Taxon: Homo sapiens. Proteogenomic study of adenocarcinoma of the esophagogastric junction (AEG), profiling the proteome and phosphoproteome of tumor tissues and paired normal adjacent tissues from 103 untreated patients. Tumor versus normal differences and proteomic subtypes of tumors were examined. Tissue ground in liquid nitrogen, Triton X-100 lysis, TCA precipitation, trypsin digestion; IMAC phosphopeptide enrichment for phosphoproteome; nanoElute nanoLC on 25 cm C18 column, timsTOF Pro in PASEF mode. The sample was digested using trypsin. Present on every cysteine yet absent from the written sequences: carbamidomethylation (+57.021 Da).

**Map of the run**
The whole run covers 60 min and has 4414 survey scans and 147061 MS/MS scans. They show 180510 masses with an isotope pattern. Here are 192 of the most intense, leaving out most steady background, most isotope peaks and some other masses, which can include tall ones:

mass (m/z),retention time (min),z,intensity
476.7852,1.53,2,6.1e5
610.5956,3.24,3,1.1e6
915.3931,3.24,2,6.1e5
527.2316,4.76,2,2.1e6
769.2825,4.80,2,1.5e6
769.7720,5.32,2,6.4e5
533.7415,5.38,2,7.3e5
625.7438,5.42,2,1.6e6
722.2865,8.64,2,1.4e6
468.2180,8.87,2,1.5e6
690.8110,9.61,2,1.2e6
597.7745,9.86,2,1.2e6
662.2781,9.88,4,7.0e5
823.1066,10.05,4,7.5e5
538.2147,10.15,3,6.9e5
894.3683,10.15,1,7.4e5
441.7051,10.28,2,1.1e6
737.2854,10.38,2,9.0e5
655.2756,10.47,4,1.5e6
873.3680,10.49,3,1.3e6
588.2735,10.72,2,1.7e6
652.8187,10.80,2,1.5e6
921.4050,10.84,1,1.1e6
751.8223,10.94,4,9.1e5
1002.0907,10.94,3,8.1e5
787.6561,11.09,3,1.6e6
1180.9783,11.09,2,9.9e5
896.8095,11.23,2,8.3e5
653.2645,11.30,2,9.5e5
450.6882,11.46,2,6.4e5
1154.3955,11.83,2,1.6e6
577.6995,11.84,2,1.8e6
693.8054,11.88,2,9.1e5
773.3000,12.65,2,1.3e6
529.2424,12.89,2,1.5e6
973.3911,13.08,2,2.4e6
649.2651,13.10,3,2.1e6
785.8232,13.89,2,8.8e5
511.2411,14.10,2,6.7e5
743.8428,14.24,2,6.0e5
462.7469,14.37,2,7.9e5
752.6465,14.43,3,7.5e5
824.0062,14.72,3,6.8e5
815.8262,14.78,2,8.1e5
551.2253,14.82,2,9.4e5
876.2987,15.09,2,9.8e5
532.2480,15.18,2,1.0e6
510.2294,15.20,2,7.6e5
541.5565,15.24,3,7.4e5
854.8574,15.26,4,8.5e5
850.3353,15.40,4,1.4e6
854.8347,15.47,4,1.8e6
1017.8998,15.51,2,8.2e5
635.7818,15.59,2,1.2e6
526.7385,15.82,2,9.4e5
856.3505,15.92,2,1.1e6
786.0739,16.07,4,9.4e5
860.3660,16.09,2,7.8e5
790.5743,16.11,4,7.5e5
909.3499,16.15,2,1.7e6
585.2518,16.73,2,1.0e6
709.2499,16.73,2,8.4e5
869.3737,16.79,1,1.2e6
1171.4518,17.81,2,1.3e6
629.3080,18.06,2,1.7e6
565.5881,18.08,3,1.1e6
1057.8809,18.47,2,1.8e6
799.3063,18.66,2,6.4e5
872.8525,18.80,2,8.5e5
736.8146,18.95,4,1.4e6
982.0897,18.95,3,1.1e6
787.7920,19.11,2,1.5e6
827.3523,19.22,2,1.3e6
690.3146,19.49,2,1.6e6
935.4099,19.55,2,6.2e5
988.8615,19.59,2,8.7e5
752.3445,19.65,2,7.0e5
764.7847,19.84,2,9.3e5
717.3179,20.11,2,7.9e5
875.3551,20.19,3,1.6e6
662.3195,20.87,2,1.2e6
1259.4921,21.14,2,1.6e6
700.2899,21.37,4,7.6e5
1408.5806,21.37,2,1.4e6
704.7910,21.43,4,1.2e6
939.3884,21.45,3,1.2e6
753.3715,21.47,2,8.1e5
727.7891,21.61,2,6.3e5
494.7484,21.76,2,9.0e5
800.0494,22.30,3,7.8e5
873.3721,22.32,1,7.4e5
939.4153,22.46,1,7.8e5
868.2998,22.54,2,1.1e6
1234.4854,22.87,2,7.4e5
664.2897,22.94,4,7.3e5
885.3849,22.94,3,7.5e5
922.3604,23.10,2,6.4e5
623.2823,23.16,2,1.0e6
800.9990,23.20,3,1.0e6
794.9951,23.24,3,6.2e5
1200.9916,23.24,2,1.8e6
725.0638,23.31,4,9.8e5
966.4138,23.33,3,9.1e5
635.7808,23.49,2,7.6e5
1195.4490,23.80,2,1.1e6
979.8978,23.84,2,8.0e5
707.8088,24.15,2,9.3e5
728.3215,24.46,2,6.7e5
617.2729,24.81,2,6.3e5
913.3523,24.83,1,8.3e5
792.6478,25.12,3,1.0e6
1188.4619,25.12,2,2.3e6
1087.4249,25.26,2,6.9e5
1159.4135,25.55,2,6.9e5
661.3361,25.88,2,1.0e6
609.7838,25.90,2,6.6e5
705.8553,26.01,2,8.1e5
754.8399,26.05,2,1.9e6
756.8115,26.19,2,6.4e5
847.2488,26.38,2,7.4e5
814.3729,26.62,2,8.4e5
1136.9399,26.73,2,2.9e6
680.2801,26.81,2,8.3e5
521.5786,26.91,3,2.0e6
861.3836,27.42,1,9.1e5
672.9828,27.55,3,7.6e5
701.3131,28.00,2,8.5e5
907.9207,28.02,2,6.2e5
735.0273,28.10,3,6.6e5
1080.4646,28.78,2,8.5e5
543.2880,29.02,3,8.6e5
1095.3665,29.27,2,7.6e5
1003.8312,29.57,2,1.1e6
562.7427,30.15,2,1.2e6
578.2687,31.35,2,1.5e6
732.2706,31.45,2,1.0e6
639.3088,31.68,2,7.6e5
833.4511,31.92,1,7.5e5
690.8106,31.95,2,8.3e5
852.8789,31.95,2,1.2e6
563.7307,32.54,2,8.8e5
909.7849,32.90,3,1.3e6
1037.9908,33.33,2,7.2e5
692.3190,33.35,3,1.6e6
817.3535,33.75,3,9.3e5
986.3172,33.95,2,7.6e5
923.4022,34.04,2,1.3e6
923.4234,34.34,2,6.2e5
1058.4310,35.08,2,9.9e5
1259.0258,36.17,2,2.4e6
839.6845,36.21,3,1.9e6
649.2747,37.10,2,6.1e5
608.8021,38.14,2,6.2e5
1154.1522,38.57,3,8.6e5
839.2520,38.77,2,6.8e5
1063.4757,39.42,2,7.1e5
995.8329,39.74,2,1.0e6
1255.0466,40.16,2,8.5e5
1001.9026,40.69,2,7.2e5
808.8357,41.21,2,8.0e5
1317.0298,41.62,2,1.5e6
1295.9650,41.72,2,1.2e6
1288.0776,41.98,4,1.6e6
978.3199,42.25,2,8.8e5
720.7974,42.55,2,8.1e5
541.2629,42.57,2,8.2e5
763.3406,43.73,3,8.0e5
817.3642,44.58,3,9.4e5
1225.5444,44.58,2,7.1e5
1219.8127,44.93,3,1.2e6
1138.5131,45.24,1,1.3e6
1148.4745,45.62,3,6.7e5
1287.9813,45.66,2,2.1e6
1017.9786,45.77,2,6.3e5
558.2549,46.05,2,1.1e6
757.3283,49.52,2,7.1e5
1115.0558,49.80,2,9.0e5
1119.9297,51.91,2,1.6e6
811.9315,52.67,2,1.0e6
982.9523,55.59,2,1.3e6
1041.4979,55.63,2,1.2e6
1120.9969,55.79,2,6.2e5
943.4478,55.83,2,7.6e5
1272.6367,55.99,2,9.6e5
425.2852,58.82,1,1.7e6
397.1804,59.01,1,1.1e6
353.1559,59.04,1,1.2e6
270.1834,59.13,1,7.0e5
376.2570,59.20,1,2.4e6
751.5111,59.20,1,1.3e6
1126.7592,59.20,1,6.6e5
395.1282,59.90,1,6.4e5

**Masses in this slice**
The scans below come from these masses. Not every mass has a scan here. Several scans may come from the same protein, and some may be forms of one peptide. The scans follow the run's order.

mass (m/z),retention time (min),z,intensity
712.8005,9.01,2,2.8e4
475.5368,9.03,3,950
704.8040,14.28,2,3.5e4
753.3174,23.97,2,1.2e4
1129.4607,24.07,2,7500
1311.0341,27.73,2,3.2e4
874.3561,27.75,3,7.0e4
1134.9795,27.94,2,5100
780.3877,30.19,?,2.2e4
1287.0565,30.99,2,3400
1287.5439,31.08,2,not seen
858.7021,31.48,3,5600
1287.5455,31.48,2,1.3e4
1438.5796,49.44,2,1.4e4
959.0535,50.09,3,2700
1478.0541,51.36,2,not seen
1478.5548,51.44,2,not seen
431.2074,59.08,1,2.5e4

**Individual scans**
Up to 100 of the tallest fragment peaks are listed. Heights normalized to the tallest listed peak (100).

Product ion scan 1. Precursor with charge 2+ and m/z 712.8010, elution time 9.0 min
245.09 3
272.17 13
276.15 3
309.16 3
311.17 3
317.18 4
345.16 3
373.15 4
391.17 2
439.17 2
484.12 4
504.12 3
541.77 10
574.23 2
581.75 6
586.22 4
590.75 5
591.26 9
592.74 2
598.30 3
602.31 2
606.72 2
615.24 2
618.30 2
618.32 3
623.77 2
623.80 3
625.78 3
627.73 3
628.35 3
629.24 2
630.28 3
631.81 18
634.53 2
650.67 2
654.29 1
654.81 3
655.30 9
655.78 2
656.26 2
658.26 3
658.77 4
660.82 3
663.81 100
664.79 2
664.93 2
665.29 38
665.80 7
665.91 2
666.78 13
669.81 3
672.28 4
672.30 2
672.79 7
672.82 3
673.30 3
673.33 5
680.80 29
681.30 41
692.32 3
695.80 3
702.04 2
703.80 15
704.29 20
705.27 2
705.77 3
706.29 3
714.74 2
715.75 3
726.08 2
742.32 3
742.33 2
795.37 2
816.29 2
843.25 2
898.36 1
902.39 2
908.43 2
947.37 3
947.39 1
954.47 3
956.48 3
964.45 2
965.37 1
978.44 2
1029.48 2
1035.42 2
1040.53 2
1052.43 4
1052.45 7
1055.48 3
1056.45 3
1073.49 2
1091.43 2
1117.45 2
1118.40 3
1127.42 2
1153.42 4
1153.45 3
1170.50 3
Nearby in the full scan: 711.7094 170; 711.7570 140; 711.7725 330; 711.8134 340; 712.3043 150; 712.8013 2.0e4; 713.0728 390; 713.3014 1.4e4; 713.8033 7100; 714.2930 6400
Putative peptide: M[Oxidation]PQPSSGRES[Phospho]PR (highly likely)
From: NADH dehydrogenase [ubiquinone] flavoprotein 3, mitochondrial (NDUFV3, P56181)
Interpreted peaks: y2 (272.17), b3-CH4SO (309.16), a3 (345.16), b3 (373.15), y6++ (391.17), y3 (439.17), y10-H3PO4++ (541.77), y10-H2O++ (581.75), y10++ (590.75), y11-H2O++ (630.28), precursor-H3PO4++ (663.81), precursor-CH4SO++ (680.80), precursor-CH4SO++ 13C (681.30), precursor-H2O++ (703.80), precursor-NH3++ (704.29), y9-H3PO4 (954.47), y9-NH3 (1035.42), y9 (1052.45), b10 (1153.42)

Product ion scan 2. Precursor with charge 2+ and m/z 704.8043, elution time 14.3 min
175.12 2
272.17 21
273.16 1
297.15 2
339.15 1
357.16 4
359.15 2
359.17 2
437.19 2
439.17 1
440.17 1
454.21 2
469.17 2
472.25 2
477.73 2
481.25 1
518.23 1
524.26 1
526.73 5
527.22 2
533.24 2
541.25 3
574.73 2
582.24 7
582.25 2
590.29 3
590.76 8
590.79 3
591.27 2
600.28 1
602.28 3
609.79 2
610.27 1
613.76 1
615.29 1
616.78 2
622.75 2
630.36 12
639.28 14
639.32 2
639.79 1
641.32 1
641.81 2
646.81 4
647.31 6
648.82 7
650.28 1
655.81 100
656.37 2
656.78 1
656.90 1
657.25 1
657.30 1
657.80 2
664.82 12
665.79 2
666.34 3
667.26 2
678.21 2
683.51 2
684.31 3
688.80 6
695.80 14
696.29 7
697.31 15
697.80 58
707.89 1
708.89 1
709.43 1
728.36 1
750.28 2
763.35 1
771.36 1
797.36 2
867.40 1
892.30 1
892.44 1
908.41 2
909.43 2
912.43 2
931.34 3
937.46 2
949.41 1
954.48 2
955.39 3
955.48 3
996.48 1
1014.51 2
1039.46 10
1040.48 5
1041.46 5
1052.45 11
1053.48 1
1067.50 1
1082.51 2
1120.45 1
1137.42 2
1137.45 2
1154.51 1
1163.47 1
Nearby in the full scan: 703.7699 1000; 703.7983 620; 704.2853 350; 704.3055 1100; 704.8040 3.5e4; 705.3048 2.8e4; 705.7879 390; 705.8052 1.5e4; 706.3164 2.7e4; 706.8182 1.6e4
Compared with scan 1, this peptide measures about 15.99 Da lighter. Recurring here: that scan's y2, y3, y9 and y10++. Moved by the same mass: scan 1's b3 to 357.16, b10 to 1137.45.
Putative peptide: MPQPSSGRES[Phospho]PR (highly likely) or MPQPS[Phospho]SGRESPR (less likely)
From: NADH dehydrogenase [ubiquinone] flavoprotein 3, mitochondrial (NDUFV3, P56181)
Interpreted peaks (top candidate): y1 (175.12), y2 (272.17), b3-H2O (339.15), b3 (357.16), b4-NH3 (437.19), y3 (439.17), b4 (454.21), y9-H3PO4++ (477.73), y9-NH3++ (518.23), y9++ (526.73), b5 (541.25), y10-NH3++ (582.24), y11-H3PO4++ (590.29), y10++ (590.76), y11-H3PO4++ 13C (590.79), b6-H2O (610.27), y11++ (639.28), precursor-H3PO4++ (655.81), precursor-H2O++ (695.80), precursor-NH3++ (696.29), y9-H3PO4 (954.48), y8 (955.39), y9-H3PO4 13C (955.48), b10-H3PO4 (1039.46), y9 (1052.45), b10 (1137.45), y10-NH3 (1163.47)

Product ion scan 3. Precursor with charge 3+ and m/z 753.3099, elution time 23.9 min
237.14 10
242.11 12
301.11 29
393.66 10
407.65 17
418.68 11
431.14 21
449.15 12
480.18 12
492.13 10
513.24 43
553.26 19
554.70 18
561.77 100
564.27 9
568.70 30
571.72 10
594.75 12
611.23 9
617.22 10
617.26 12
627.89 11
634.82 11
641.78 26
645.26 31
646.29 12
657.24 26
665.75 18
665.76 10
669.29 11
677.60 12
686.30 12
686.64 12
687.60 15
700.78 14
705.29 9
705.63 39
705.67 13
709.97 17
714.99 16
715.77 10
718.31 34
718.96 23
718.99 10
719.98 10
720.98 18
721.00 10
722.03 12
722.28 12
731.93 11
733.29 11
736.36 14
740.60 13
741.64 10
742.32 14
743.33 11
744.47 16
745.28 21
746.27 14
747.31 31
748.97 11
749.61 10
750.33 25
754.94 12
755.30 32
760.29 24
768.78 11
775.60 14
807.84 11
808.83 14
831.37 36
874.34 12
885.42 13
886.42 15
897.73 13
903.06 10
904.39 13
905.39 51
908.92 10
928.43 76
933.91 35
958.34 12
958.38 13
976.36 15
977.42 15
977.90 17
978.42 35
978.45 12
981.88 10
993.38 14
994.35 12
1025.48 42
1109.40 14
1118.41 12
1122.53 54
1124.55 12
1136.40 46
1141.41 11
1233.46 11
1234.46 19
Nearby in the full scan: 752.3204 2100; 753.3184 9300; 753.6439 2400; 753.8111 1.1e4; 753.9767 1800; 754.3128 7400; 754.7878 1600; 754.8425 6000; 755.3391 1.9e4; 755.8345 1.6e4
Putative peptide: SGCSGPVDSECPPPPSS[Phospho]PVHK (highly likely) or SGCSGPVDSECPPPPS[Phospho]SPVHK (less likely)
From: Actin filament-associated protein 1 (AFAP1, Q8N556)
Interpreted peaks (top candidate): b5-H2O (431.14), b5 (449.15), y9++ (513.24), y10-NH3++ (553.26), y10++ (561.77), y11++ (641.78), b7 (645.26), precursor-H2O+++ (747.31), b8 (760.29), y7 (831.37), y16++ (905.39), y8 (928.43), y17++ (933.91), b10-H2O (958.34), b10 (976.36), y18++ (977.42), y9 (1025.48), y10 (1122.53), b11 (1136.40), b12 (1233.46)

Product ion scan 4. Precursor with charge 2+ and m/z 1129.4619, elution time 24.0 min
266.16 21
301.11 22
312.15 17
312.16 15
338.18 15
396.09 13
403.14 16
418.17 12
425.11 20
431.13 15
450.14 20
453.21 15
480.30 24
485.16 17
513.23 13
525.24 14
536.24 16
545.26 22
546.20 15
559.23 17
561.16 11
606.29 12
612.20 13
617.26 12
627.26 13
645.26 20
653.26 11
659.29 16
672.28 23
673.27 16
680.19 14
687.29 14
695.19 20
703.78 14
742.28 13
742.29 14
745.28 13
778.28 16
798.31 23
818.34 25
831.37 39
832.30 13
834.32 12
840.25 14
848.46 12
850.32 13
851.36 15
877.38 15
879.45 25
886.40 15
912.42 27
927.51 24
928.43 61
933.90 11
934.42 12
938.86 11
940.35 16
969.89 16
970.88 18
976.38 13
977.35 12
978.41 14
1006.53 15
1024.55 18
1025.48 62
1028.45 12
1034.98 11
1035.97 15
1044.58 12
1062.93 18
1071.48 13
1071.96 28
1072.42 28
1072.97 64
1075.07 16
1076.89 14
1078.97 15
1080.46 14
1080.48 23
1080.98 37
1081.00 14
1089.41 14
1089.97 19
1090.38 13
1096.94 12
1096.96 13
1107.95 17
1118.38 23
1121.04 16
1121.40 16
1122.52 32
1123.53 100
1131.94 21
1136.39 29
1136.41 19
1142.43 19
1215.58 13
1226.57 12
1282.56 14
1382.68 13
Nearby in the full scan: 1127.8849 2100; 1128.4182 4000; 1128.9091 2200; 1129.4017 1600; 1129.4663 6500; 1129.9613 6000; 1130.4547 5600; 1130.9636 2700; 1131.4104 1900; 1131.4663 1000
The same neutral mass as scan 3, at another charge and at about the same time. Recurring here: scan 3's b7, b10, b11, y7, y8, y9, y10 and y17++.
Putative peptide: SGCSGPVDSECPPPPSS[Phospho]PVHK (more likely than not) or SGCSGPVDSECPPPPS[Phospho]SPVHK (less likely)
From: Actin filament-associated protein 1 (AFAP1, Q8N556)
Interpreted peaks (top candidate): y2-H2O (266.16), b5-H2O (431.13), y4 (480.30), b6 (546.20), b7-H2O (627.26), b7 (645.26), b8-H2O (742.28), y7 (831.37), y9-H3PO4 (927.51), y8 (928.43), y17++ (933.90), b10 (976.38), y10-H3PO4 (1024.55), y9 (1025.48), precursor-H3PO4++ (1080.48), precursor-H3PO4++ 13C (1080.98), b11-H2O (1118.38), y10 (1122.52), b11 (1136.41), y11 (1282.56)

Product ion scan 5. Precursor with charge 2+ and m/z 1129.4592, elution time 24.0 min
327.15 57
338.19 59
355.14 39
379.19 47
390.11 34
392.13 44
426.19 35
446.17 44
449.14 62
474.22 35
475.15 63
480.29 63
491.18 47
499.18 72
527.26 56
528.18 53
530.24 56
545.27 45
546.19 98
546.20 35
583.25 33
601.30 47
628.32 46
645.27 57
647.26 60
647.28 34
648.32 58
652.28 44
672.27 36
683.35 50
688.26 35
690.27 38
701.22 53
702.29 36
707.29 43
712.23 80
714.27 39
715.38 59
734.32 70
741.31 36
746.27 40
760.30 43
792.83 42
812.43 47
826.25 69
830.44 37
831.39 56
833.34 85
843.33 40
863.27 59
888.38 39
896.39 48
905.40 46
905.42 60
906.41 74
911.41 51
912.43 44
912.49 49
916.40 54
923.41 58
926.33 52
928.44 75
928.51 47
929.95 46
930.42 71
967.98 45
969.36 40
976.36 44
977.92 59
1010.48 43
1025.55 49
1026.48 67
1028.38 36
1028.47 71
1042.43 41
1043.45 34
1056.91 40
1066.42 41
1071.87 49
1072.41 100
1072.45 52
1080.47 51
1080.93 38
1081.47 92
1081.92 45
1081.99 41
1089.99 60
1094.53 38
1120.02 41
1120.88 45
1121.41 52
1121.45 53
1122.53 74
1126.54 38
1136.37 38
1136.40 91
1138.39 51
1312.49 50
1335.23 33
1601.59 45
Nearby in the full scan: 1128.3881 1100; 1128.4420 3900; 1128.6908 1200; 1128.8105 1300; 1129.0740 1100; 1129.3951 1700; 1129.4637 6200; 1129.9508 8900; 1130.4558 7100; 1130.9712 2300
The same neutral mass as scan 3, at another charge and at about the same time. Recurring here: scan 3's b7, b8, b10, b11, y7, y8, y10 and y16++.
Putative peptide: SGCSGPVDSECPPPPSS[Phospho]PVHK (highly likely)
From: Actin filament-associated protein 1 (AFAP1, Q8N556)
Interpreted peaks: int CPP (355.14), b4 (392.13), b5 (449.14), y4 (480.29), b6-H2O (528.18), b6 (546.19), b7 (645.27), y5 (647.28), int PVDSEC (688.26), y6 (734.32), y13-NH3++ (741.31), b8 (760.30), y8-H3PO4 (830.44), y7 (831.39), y16-H2O++ (896.39), y16++ (905.40), y8-NH3 (911.41), y8 (928.44), b10 (976.36), precursor-H3PO4++ (1080.47), y10 (1122.53), b11 (1136.40), b13-H2O (1312.49)

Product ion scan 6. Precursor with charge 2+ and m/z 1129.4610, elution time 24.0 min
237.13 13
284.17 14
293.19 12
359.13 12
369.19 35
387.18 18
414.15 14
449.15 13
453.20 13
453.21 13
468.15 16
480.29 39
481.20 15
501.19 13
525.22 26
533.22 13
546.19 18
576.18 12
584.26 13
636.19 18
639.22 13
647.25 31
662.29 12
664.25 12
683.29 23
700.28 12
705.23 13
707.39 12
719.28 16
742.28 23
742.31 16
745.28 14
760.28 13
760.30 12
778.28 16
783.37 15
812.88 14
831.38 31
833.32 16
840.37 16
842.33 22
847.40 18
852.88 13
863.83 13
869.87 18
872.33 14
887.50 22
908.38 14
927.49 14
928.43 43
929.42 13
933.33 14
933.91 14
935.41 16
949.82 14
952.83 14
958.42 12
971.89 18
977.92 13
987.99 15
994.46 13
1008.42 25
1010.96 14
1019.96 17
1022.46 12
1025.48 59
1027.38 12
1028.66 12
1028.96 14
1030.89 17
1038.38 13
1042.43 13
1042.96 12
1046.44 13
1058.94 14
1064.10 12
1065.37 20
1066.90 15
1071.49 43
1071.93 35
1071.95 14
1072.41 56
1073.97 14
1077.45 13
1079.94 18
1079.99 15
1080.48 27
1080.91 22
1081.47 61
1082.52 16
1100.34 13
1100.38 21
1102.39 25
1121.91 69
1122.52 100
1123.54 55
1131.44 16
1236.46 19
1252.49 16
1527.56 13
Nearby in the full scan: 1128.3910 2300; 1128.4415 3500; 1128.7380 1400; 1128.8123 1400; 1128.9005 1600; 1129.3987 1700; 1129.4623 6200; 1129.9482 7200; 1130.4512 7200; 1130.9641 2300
The same neutral mass as scan 3, at another charge and at about the same time. Shared peaks include that scan's b5, b8, y7, y8, y9, y10 and y17++.
Putative peptide: SGCSGPVDSECPPPPSS[Phospho]PVHK (highly likely)
From: Actin filament-associated protein 1 (AFAP1, Q8N556)
Interpreted peaks: y2 (284.17), b5 (449.15), y4 (480.29), int S[Phospho]PVH (501.19), b6 (546.19), b8-H2O (742.28), b8 (760.30), y7 (831.38), y9-H3PO4 (927.49), y8 (928.43), y17++ (933.91), y9 (1025.48), y20-NH3++ (1077.45), precursor-H3PO4++ (1080.48), y10 (1122.52)

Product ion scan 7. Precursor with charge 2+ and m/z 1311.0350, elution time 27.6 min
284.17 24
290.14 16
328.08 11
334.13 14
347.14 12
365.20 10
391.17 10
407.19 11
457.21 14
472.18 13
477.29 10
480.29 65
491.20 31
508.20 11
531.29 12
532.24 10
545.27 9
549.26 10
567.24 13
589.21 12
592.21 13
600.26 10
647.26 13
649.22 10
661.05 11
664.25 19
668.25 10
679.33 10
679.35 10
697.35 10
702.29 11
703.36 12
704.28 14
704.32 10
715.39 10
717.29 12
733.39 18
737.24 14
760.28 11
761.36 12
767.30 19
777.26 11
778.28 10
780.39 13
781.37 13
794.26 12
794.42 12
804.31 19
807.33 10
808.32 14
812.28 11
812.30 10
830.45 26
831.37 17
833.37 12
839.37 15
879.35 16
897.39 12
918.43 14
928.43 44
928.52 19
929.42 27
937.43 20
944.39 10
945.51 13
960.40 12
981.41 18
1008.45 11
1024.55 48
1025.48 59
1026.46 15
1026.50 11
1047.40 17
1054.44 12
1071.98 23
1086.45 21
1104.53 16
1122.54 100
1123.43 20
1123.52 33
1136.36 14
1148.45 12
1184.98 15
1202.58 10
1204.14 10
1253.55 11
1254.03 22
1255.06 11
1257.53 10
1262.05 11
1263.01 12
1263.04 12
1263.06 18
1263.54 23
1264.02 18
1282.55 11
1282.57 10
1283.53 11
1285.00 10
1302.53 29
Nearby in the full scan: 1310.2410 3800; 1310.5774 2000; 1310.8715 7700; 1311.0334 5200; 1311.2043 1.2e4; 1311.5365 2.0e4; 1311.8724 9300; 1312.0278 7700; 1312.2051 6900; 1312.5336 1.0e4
Compared with scan 3, the neutral mass is about 363.15 Da heavier. Recurring here: that scan's y7, y8, y9 and y10. Moved by the same mass: scan 3's b5 to 812.28 (b8 here), b8 to 1123.43 (b11 here).
Putative peptide: EAYSGCSGPVDSECPPPPSS[Phospho]PVHK (highly likely)
From: Actin filament-associated protein 1 (AFAP1, Q8N556)
Interpreted peaks: y2 (284.17), y4 (480.29), b5 (508.20), y6-NH3 (717.29), y7-H3PO4 (733.39), b7-H2O (737.24), b8-H2O (794.26), y14++ (807.33), b8 (812.28), y8-H3PO4 (830.45), y7 (831.37), y8 (928.43), y9-NH3 (1008.45), y10-H3PO4 (1024.55), y9 (1025.48), y10-H2O (1104.53), y10 (1122.54), b11 (1123.43), precursor-H3PO4++ (1262.05), y11 (1282.57), precursor-NH3++ (1302.53)

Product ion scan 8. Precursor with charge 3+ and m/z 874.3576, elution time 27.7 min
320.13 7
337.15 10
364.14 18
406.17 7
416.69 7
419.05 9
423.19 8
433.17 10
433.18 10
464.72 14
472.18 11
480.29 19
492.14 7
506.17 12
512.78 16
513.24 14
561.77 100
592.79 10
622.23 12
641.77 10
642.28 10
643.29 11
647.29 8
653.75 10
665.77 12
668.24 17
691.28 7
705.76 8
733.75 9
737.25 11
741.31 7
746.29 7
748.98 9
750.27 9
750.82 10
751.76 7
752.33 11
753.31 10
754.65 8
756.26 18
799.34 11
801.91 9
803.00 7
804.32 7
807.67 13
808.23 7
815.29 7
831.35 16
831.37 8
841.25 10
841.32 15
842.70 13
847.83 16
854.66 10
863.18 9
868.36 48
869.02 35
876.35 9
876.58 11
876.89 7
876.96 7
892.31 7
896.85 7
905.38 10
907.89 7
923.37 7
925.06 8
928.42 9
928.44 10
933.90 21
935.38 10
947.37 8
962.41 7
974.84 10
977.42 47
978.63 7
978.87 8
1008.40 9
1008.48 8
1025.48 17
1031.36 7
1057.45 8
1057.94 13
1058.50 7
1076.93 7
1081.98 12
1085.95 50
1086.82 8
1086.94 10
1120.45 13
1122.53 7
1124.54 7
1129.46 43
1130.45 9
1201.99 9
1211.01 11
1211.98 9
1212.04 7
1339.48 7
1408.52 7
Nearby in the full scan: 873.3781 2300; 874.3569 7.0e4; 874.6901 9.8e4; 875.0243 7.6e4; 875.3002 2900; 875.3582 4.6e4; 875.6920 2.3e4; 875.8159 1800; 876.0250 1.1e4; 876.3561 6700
The same neutral mass as scan 7, at another charge and at about the same time. The peaks in common include scan 7's y4, y7, y8, y9 and y10.
Putative peptide: EAYSGCSGPVDSECPPPPSS[Phospho]PVHK (highly likely)
From: Actin filament-associated protein 1 (AFAP1, Q8N556)
Interpreted peaks: b4-H2O (433.18), y8++ (464.72), y4 (480.29), int DSEC (492.14), y10-H3PO4++ (512.78), y9++ (513.24), y10++ (561.77), y11-H3PO4++ (592.79), y5 (647.29), b6 (668.24), b7-H2O (737.25), y13-NH3++ (741.31), y21+++ (753.31), y22+++ (807.67), y23+++ (831.35), y7 (831.37), precursor-H2O+++ (868.36), y16++ (905.38), y8 (928.44), y17++ (933.90), y18++ (977.42), b10 (1008.40), y9 (1025.48), y19++ (1057.45), y20-H2O++ (1076.93), y20++ (1085.95), y21-H2O++ (1120.45), y10 (1122.53), y21++ (1129.46), y22-H2O++ (1201.99), y22++ (1211.01), b13 (1339.48)

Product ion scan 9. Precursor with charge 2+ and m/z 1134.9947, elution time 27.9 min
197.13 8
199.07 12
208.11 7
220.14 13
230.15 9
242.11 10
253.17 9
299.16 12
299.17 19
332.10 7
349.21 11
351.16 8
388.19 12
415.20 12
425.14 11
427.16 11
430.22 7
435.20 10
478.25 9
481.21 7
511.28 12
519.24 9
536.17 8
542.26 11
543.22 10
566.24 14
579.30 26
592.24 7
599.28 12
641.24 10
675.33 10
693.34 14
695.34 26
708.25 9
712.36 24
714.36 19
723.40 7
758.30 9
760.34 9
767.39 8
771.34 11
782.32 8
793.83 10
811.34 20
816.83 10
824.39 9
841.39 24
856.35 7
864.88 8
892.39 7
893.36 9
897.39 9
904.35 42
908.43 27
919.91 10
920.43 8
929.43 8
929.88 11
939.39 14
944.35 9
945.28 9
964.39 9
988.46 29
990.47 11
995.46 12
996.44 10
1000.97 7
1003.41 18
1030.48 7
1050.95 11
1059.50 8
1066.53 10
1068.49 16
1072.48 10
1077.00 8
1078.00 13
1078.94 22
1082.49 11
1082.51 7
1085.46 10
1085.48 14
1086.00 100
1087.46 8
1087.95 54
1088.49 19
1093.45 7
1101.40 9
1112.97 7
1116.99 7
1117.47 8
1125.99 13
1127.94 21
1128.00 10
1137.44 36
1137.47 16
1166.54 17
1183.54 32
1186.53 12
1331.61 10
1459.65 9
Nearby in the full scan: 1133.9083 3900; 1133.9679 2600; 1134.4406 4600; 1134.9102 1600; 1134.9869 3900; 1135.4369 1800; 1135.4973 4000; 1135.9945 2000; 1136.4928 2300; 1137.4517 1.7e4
Putative peptide: TKS[Phospho]ENGLEFTSSGSANTETTK (more likely than not) or T[Phospho]KSENGLEFTSSGSANTETTK (less likely)
From: Non-selective voltage-gated ion channel VDAC1 (VDAC1, P21796)
Interpreted peaks (top candidate): b3-H3PO4 (299.17), y3 (349.21), y4 (478.25), b5-H3PO4 (542.26), y5 (579.30), b6-H3PO4 (599.28), y6-H2O (675.33), y6 (693.34), b7-H3PO4 (712.36), b8-H3PO4 (841.39), y9 (908.43), b8 (939.39), b9-H3PO4 (988.46), y10 (995.46), y11 (1082.49), precursor-H3PO4++ (1086.00), precursor-H2O++ (1125.99), y12 (1183.54), y14 (1459.65)

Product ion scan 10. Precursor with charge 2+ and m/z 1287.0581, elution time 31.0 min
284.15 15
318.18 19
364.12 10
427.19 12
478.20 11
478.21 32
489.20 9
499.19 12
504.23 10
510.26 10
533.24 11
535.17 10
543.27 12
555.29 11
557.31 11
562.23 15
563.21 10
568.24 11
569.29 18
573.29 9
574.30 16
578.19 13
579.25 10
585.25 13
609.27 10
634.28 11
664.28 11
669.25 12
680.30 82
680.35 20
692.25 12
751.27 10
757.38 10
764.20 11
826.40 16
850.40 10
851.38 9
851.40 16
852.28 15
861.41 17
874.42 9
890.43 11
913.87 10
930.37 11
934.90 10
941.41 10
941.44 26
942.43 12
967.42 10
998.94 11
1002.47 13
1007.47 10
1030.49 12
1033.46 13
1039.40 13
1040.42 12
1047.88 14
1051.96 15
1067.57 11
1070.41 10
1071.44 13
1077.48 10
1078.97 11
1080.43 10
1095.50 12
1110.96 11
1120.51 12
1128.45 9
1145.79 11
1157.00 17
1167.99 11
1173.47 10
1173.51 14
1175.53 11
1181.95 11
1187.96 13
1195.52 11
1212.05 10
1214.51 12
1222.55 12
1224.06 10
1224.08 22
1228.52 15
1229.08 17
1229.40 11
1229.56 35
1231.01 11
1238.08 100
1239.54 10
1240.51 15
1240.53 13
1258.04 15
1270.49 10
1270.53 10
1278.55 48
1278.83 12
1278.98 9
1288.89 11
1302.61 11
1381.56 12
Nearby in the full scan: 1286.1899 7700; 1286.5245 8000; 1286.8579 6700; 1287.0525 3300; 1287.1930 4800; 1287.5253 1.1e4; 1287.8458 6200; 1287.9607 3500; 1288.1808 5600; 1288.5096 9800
Putative peptide: LSSERPSS[Phospho]DGEGVVENGITTCNGK (more likely than not) or LSSERPS[Phospho]SDGEGVVENGITTCNGK (less likely)
From: Actin filament-associated protein 1 (AFAP1, Q8N556), if the peptide is right
Interpreted peaks (top candidate): y3 (318.18), y4 (478.21), b5-H2O (555.29), y5-NH3 (562.23), b5 (573.29), y5 (579.25), y6 (680.30), b7 (757.38), b8-H3PO4 (826.40), y8 (850.40), b9-H3PO4 (941.44), b9 (1039.40), y20++ (1078.97), y11-NH3 (1175.53), precursor-H3PO4++ (1238.08), precursor-NH3++ (1278.55), b13 (1381.56)

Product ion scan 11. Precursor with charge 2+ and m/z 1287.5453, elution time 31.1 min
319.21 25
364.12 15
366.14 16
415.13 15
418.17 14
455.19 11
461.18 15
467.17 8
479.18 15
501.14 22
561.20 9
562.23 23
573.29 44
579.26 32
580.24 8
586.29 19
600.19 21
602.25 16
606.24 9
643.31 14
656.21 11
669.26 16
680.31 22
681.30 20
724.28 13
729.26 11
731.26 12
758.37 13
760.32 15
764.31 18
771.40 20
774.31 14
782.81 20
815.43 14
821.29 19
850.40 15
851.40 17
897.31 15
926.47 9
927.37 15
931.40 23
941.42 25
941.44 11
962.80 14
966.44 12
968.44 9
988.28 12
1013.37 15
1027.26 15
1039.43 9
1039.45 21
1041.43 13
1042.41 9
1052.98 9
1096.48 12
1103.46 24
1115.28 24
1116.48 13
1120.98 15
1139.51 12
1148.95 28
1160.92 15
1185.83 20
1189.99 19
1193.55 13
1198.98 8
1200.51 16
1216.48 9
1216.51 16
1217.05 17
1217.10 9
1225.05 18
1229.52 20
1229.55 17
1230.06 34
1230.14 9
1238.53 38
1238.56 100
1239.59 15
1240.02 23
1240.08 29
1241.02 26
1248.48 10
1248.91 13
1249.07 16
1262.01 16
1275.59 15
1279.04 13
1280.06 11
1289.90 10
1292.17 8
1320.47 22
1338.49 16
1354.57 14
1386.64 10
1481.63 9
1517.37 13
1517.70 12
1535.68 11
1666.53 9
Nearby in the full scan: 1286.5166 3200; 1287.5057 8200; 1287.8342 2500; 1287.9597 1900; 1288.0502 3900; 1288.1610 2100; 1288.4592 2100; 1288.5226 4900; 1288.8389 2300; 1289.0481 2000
Putative peptide: LSSERPS[Phospho]SDGEGVVEN[Deamidated]GITTCNGK (more likely than not)
From: Actin filament-associated protein 1 (AFAP1, Q8N556), if the peptide is right
Interpreted peaks: y4-NH3 (461.18), y5-NH3 (562.23), b5 (573.29), y5 (579.26), y6 (680.31), y8 (850.40), b9-H3PO4 (941.44), b9 (1039.43), y11 (1193.55), precursor-H3PO4++ (1238.56), y12-NH3 (1275.59), precursor-NH3++ (1279.04), y15-H2O (1517.70), y15 (1535.68)

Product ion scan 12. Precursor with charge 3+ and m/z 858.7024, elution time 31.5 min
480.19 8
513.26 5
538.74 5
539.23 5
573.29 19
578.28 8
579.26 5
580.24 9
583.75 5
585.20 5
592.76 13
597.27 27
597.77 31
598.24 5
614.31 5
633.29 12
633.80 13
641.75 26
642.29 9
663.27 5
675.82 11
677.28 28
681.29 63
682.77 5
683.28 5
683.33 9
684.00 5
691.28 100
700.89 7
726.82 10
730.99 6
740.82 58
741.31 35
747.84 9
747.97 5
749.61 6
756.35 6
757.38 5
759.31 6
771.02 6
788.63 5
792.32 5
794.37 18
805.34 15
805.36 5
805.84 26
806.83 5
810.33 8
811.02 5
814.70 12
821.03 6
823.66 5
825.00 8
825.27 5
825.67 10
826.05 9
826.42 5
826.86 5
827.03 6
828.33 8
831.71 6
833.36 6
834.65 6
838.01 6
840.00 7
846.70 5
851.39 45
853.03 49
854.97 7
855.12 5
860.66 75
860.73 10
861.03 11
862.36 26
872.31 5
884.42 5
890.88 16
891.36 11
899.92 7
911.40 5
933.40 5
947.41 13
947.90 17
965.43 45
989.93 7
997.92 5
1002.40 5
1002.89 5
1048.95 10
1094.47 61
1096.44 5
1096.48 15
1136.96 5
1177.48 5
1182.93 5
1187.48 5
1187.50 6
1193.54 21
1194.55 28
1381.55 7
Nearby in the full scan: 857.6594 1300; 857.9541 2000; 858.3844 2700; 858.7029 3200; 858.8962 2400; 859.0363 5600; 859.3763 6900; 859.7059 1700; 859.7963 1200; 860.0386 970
Putative peptide: LSSERPSS[Phospho]DGEGVVENGITTCN[Deamidated]GK (highly likely)
From: Actin filament-associated protein 1 (AFAP1, Q8N556)
Interpreted peaks: y10-H2O++ (538.74), y10-NH3++ (539.23), b5 (573.29), y5 (580.24), b12-H3PO4++ (592.76), y11++ (597.27), y11++ 13C (597.77), b12++ (641.75), b13-H3PO4++ (642.29), y6-H2O (663.27), y6 (681.29), b13-NH3++ (682.77), b13++ (691.28), b14++ (740.82), b15-H3PO4++ (756.35), b7 (757.38), y7 (794.37), b15++ (805.34), b15++ 13C (805.84), precursor-H3PO4+++ (826.05), b8-H3PO4 (826.42), y8 (851.39), precursor-NH3+++ (853.03), b16++ (862.36), b17++ (890.88), b18++ (947.41), y9 (965.43), y10 (1094.47), b10 (1096.44), b22-NH3++ (1177.48), y22++ (1187.50), y11 (1193.54), y11 13C (1194.55), b13 (1381.55)

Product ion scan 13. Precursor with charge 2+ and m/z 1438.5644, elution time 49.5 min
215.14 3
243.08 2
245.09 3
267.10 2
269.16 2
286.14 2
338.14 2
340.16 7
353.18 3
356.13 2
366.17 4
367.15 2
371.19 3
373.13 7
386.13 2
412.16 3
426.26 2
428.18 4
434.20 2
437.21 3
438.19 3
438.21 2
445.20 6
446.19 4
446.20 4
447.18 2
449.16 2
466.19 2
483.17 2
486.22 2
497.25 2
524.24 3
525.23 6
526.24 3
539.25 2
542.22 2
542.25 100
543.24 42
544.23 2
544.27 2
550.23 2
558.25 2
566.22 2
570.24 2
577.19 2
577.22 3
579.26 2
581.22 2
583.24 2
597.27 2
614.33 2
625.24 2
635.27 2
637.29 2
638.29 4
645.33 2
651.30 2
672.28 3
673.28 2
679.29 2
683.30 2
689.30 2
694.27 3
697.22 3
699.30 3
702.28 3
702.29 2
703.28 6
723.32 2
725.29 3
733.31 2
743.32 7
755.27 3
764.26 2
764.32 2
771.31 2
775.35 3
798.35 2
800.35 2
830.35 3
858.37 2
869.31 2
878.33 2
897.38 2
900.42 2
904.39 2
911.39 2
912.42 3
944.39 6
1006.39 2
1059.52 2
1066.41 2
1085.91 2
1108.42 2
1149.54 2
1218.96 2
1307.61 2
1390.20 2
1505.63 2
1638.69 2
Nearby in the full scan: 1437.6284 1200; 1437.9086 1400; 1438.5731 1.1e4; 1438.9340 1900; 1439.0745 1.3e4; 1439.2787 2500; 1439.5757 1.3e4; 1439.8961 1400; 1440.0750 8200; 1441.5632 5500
Putative peptide: DGAELGEAGGSTPNTVT[Phospho]MEM[Oxidation]QCPPGNAS with an M+2 precursor (about even) or DGAELGEAGGSTPNT[Phospho]VTMEM[Oxidation]QCPPGNAS with an M+2 precursor (less likely) or DGAELGEAGGST[Phospho]PNTVTMEM[Oxidation]QCPPGNAS with an M+2 precursor (less likely) or DGAELGEAGGST[Phospho]PNTVTM[Oxidation]EMQCPPGNAS with an M+2 precursor (less likely)
From: Mas-related G-protein coupled receptor member F (MRGPRF, Q96AM1)
Interpreted peaks (top candidate): int STP (286.14), int PGNA (340.16), int GAEL (371.19), b4 (373.13), int CPPG (412.16), y5-NH3 (428.18), y5 (445.20), b5 (486.22), y6-H2O (524.24), b6-H2O (525.23), y6 (542.25), b6 (543.24), b7 (672.28), y7 (702.29), b8 (743.32), b9 (800.35), y8 (830.35), b11 (944.39)

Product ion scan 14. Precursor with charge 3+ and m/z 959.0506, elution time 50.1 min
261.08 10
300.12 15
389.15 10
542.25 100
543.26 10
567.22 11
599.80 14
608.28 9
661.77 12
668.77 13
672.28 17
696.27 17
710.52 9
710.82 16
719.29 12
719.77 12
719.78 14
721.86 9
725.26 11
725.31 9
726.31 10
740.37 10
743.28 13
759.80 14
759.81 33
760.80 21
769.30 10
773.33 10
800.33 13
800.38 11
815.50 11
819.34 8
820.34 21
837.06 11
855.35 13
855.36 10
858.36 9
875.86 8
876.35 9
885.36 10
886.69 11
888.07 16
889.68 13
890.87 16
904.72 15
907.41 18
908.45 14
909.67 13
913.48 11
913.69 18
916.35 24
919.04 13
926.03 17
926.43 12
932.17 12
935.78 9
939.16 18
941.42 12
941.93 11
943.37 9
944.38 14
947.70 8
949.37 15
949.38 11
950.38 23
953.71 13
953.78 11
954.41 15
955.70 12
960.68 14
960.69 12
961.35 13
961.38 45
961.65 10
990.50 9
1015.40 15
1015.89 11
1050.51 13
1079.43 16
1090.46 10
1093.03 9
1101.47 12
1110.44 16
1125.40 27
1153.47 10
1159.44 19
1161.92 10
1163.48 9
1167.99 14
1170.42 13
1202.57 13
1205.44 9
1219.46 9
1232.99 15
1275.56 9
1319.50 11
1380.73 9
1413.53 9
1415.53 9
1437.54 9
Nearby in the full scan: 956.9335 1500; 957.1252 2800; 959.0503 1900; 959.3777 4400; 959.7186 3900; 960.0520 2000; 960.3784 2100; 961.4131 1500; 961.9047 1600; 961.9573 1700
Putative peptide: DGAELGEAGGST[Phospho]PNTVTM[Oxidation]EMQCPPGNAS with an M+1 precursor (less likely) or DGAELGEAGGST[Phospho]PNTVTMEM[Oxidation]QCPPGNAS with an M+1 precursor (less likely) or DGAELGEAGGST[Phospho]PN[Deamidated]TVTM[Oxidation]EMQCPPGNAS (less likely)
From: Mas-related G-protein coupled receptor member F (MRGPRF, Q96AM1), if the peptide is right
Interpreted peaks (top candidate): y6 (542.25), b7 (672.28), b8-H2O (725.31), b8-H2O 13C (726.31), b9 (800.33), y9-H2O (943.37), y9-H2O 13C (944.38), y9 (961.38), b12 (1125.40), b15 (1437.54)

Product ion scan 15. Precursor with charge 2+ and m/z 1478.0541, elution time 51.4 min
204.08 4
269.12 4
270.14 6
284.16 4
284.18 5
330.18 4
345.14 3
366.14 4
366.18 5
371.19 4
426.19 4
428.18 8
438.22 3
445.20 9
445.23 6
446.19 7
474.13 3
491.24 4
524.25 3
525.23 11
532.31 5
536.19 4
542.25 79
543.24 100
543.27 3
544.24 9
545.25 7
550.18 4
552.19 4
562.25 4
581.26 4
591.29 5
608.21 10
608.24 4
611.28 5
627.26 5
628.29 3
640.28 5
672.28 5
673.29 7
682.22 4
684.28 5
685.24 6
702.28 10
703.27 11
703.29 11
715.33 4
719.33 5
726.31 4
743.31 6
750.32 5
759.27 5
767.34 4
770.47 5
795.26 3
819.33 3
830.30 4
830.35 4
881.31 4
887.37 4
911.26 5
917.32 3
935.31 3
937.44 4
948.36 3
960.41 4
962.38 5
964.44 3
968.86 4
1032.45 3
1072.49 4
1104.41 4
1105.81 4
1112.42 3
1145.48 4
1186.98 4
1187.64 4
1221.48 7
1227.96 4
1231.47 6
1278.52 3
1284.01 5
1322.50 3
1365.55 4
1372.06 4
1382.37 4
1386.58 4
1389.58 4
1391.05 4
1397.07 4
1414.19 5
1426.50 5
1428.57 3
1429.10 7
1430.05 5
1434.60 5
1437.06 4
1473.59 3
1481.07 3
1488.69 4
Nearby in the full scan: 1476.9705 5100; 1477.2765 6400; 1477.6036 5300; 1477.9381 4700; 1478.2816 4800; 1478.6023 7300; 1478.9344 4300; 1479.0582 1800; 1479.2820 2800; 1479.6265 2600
Putative peptide: DGAELGEAGGST[Phospho]PNTVT[Phospho]M[Oxidation]EMQCPPGNAS with an M+1 precursor (less likely) or DGAELGEAGGST[Phospho]PNT[Phospho]VTM[Oxidation]EMQCPPGNAS with an M+1 precursor (less likely) or DGAELGEAGGS[Phospho]TPNTVT[Phospho]M[Oxidation]EMQCPPGNAS with an M+1 precursor (less likely) or DGAELGEAGGS[Phospho]T[Phospho]PNTVTM[Oxidation]EMQCPPGNAS with an M+1 precursor (less likely)
From: Mas-related G-protein coupled receptor member F (MRGPRF, Q96AM1), if the peptide is right
Interpreted peaks (top candidate): int PGN (269.12), int GAEL (371.19), y5-NH3 (428.18), y5 (445.20), y6-H2O (524.25), b6-H2O (525.23), y6 (542.25), b6 (543.24), b7 (672.28), b7 13C (673.29), y7-H2O (684.28), y7 (702.28), y7 13C (703.29), b8 (743.31), y8 (830.35), precursor-H3PO4++ (1428.57)

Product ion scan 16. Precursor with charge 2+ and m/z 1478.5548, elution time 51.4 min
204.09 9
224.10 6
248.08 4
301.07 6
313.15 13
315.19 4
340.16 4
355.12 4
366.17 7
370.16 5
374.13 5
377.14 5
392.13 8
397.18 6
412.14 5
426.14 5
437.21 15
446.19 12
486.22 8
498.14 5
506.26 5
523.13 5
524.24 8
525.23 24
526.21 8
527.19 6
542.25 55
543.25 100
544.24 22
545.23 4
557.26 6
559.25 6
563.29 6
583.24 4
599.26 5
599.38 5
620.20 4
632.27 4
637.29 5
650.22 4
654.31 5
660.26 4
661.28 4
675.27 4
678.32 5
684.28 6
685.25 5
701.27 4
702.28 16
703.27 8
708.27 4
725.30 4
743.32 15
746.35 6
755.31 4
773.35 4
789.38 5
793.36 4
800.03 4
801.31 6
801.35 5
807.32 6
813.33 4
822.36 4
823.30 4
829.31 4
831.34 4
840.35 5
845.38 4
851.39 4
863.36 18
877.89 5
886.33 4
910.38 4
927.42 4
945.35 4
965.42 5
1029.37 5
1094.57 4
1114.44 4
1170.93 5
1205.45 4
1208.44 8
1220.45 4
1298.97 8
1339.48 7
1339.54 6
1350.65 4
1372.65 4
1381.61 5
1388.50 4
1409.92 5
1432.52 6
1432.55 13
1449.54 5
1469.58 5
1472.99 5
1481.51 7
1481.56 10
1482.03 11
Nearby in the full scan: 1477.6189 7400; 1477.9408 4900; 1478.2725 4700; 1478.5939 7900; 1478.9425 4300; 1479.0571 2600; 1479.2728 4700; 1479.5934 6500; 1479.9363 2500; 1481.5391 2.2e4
Putative peptide: DGAELGEAGGS[Phospho]T[Phospho]PNTVTM[Oxidation]EMQCPPGN[Deamidated]AS with an M+1 precursor (about even)
From: Mas-related G-protein coupled receptor member F (MRGPRF, Q96AM1), if the peptide is right
Interpreted peaks: int PNT (313.15), b4-H2O (355.12), y5 (446.19), b5 (486.22), b6-H2O (525.23), y6-NH3 (526.21), b6 (543.25), y7-H2O (685.25), y7 (703.27), b8-H2O (725.30), b8 (743.32), y8-H2O (813.33), y8 (831.34), y9-NH3 (945.35), y11-H2O (1220.45), y12 (1339.48)

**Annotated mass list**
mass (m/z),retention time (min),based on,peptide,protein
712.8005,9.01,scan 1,M[Oxidation]PQPSSGRES[Phospho]PR,NDUFV3
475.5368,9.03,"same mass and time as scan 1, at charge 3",M[Oxidation]PQPSSGRES[Phospho]PR,NDUFV3
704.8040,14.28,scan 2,MPQPSSGRES[Phospho]PR (site uncertain),NDUFV3
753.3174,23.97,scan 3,SGCSGPVDSECPPPPSS[Phospho]PVHK (site uncertain),AFAP1
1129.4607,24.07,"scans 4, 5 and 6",SGCSGPVDSECPPPPSS[Phospho]PVHK,AFAP1
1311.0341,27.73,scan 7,EAYSGCSGPVDSECPPPPSS[Phospho]PVHK,AFAP1
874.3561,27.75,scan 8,EAYSGCSGPVDSECPPPPSS[Phospho]PVHK,AFAP1
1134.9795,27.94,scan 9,TKS[Phospho]ENGLEFTSSGSANTETTK (site uncertain),VDAC1
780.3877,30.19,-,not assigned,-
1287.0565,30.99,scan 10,LSSERPSS[Phospho]DGEGVVENGITTCNGK (uncertain),"AFAP1, if the peptide is right"
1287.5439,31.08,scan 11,LSSERPS[Phospho]SDGEGVVEN[Deamidated]GITTCNGK (uncertain),"AFAP1, if the peptide is right"
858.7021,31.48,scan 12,LSSERPSS[Phospho]DGEGVVENGITTCN[Deamidated]GK,AFAP1
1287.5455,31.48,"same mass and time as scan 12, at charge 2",LSSERPSS[Phospho]DGEGVVENGITTCN[Deamidated]GK,AFAP1
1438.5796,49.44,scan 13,DGAELGEAGGSTPNTVT[Phospho]MEM[Oxidation]QCPPGNAS with an M+2 precursor (site uncertain),MRGPRF
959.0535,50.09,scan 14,DGAELGEAGGST[Phospho]PNTVTM[Oxidation]EMQCPPGNAS with an M+1 precursor (only a guess),"MRGPRF, if the peptide is right"
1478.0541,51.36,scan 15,DGAELGEAGGST[Phospho]PNTVT[Phospho]M[Oxidation]EMQCPPGNAS with an M+1 precursor (only a guess),"MRGPRF, if the peptide is right"
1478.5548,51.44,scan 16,DGAELGEAGGS[Phospho]T[Phospho]PNTVTM[Oxidation]EMQCPPGN[Deamidated]AS with an M+1 precursor (uncertain),"MRGPRF, if the peptide is right"
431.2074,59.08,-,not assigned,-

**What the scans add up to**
- Scans 3, 4, 5, 6, 7, 8 and 12: 3 peptides of Actin filament-associated protein 1 (AFAP1, Q8N556). These scans cover residues 246-269 and 276-299 of its 730 residues. Scans 10 and 11 may belong here too.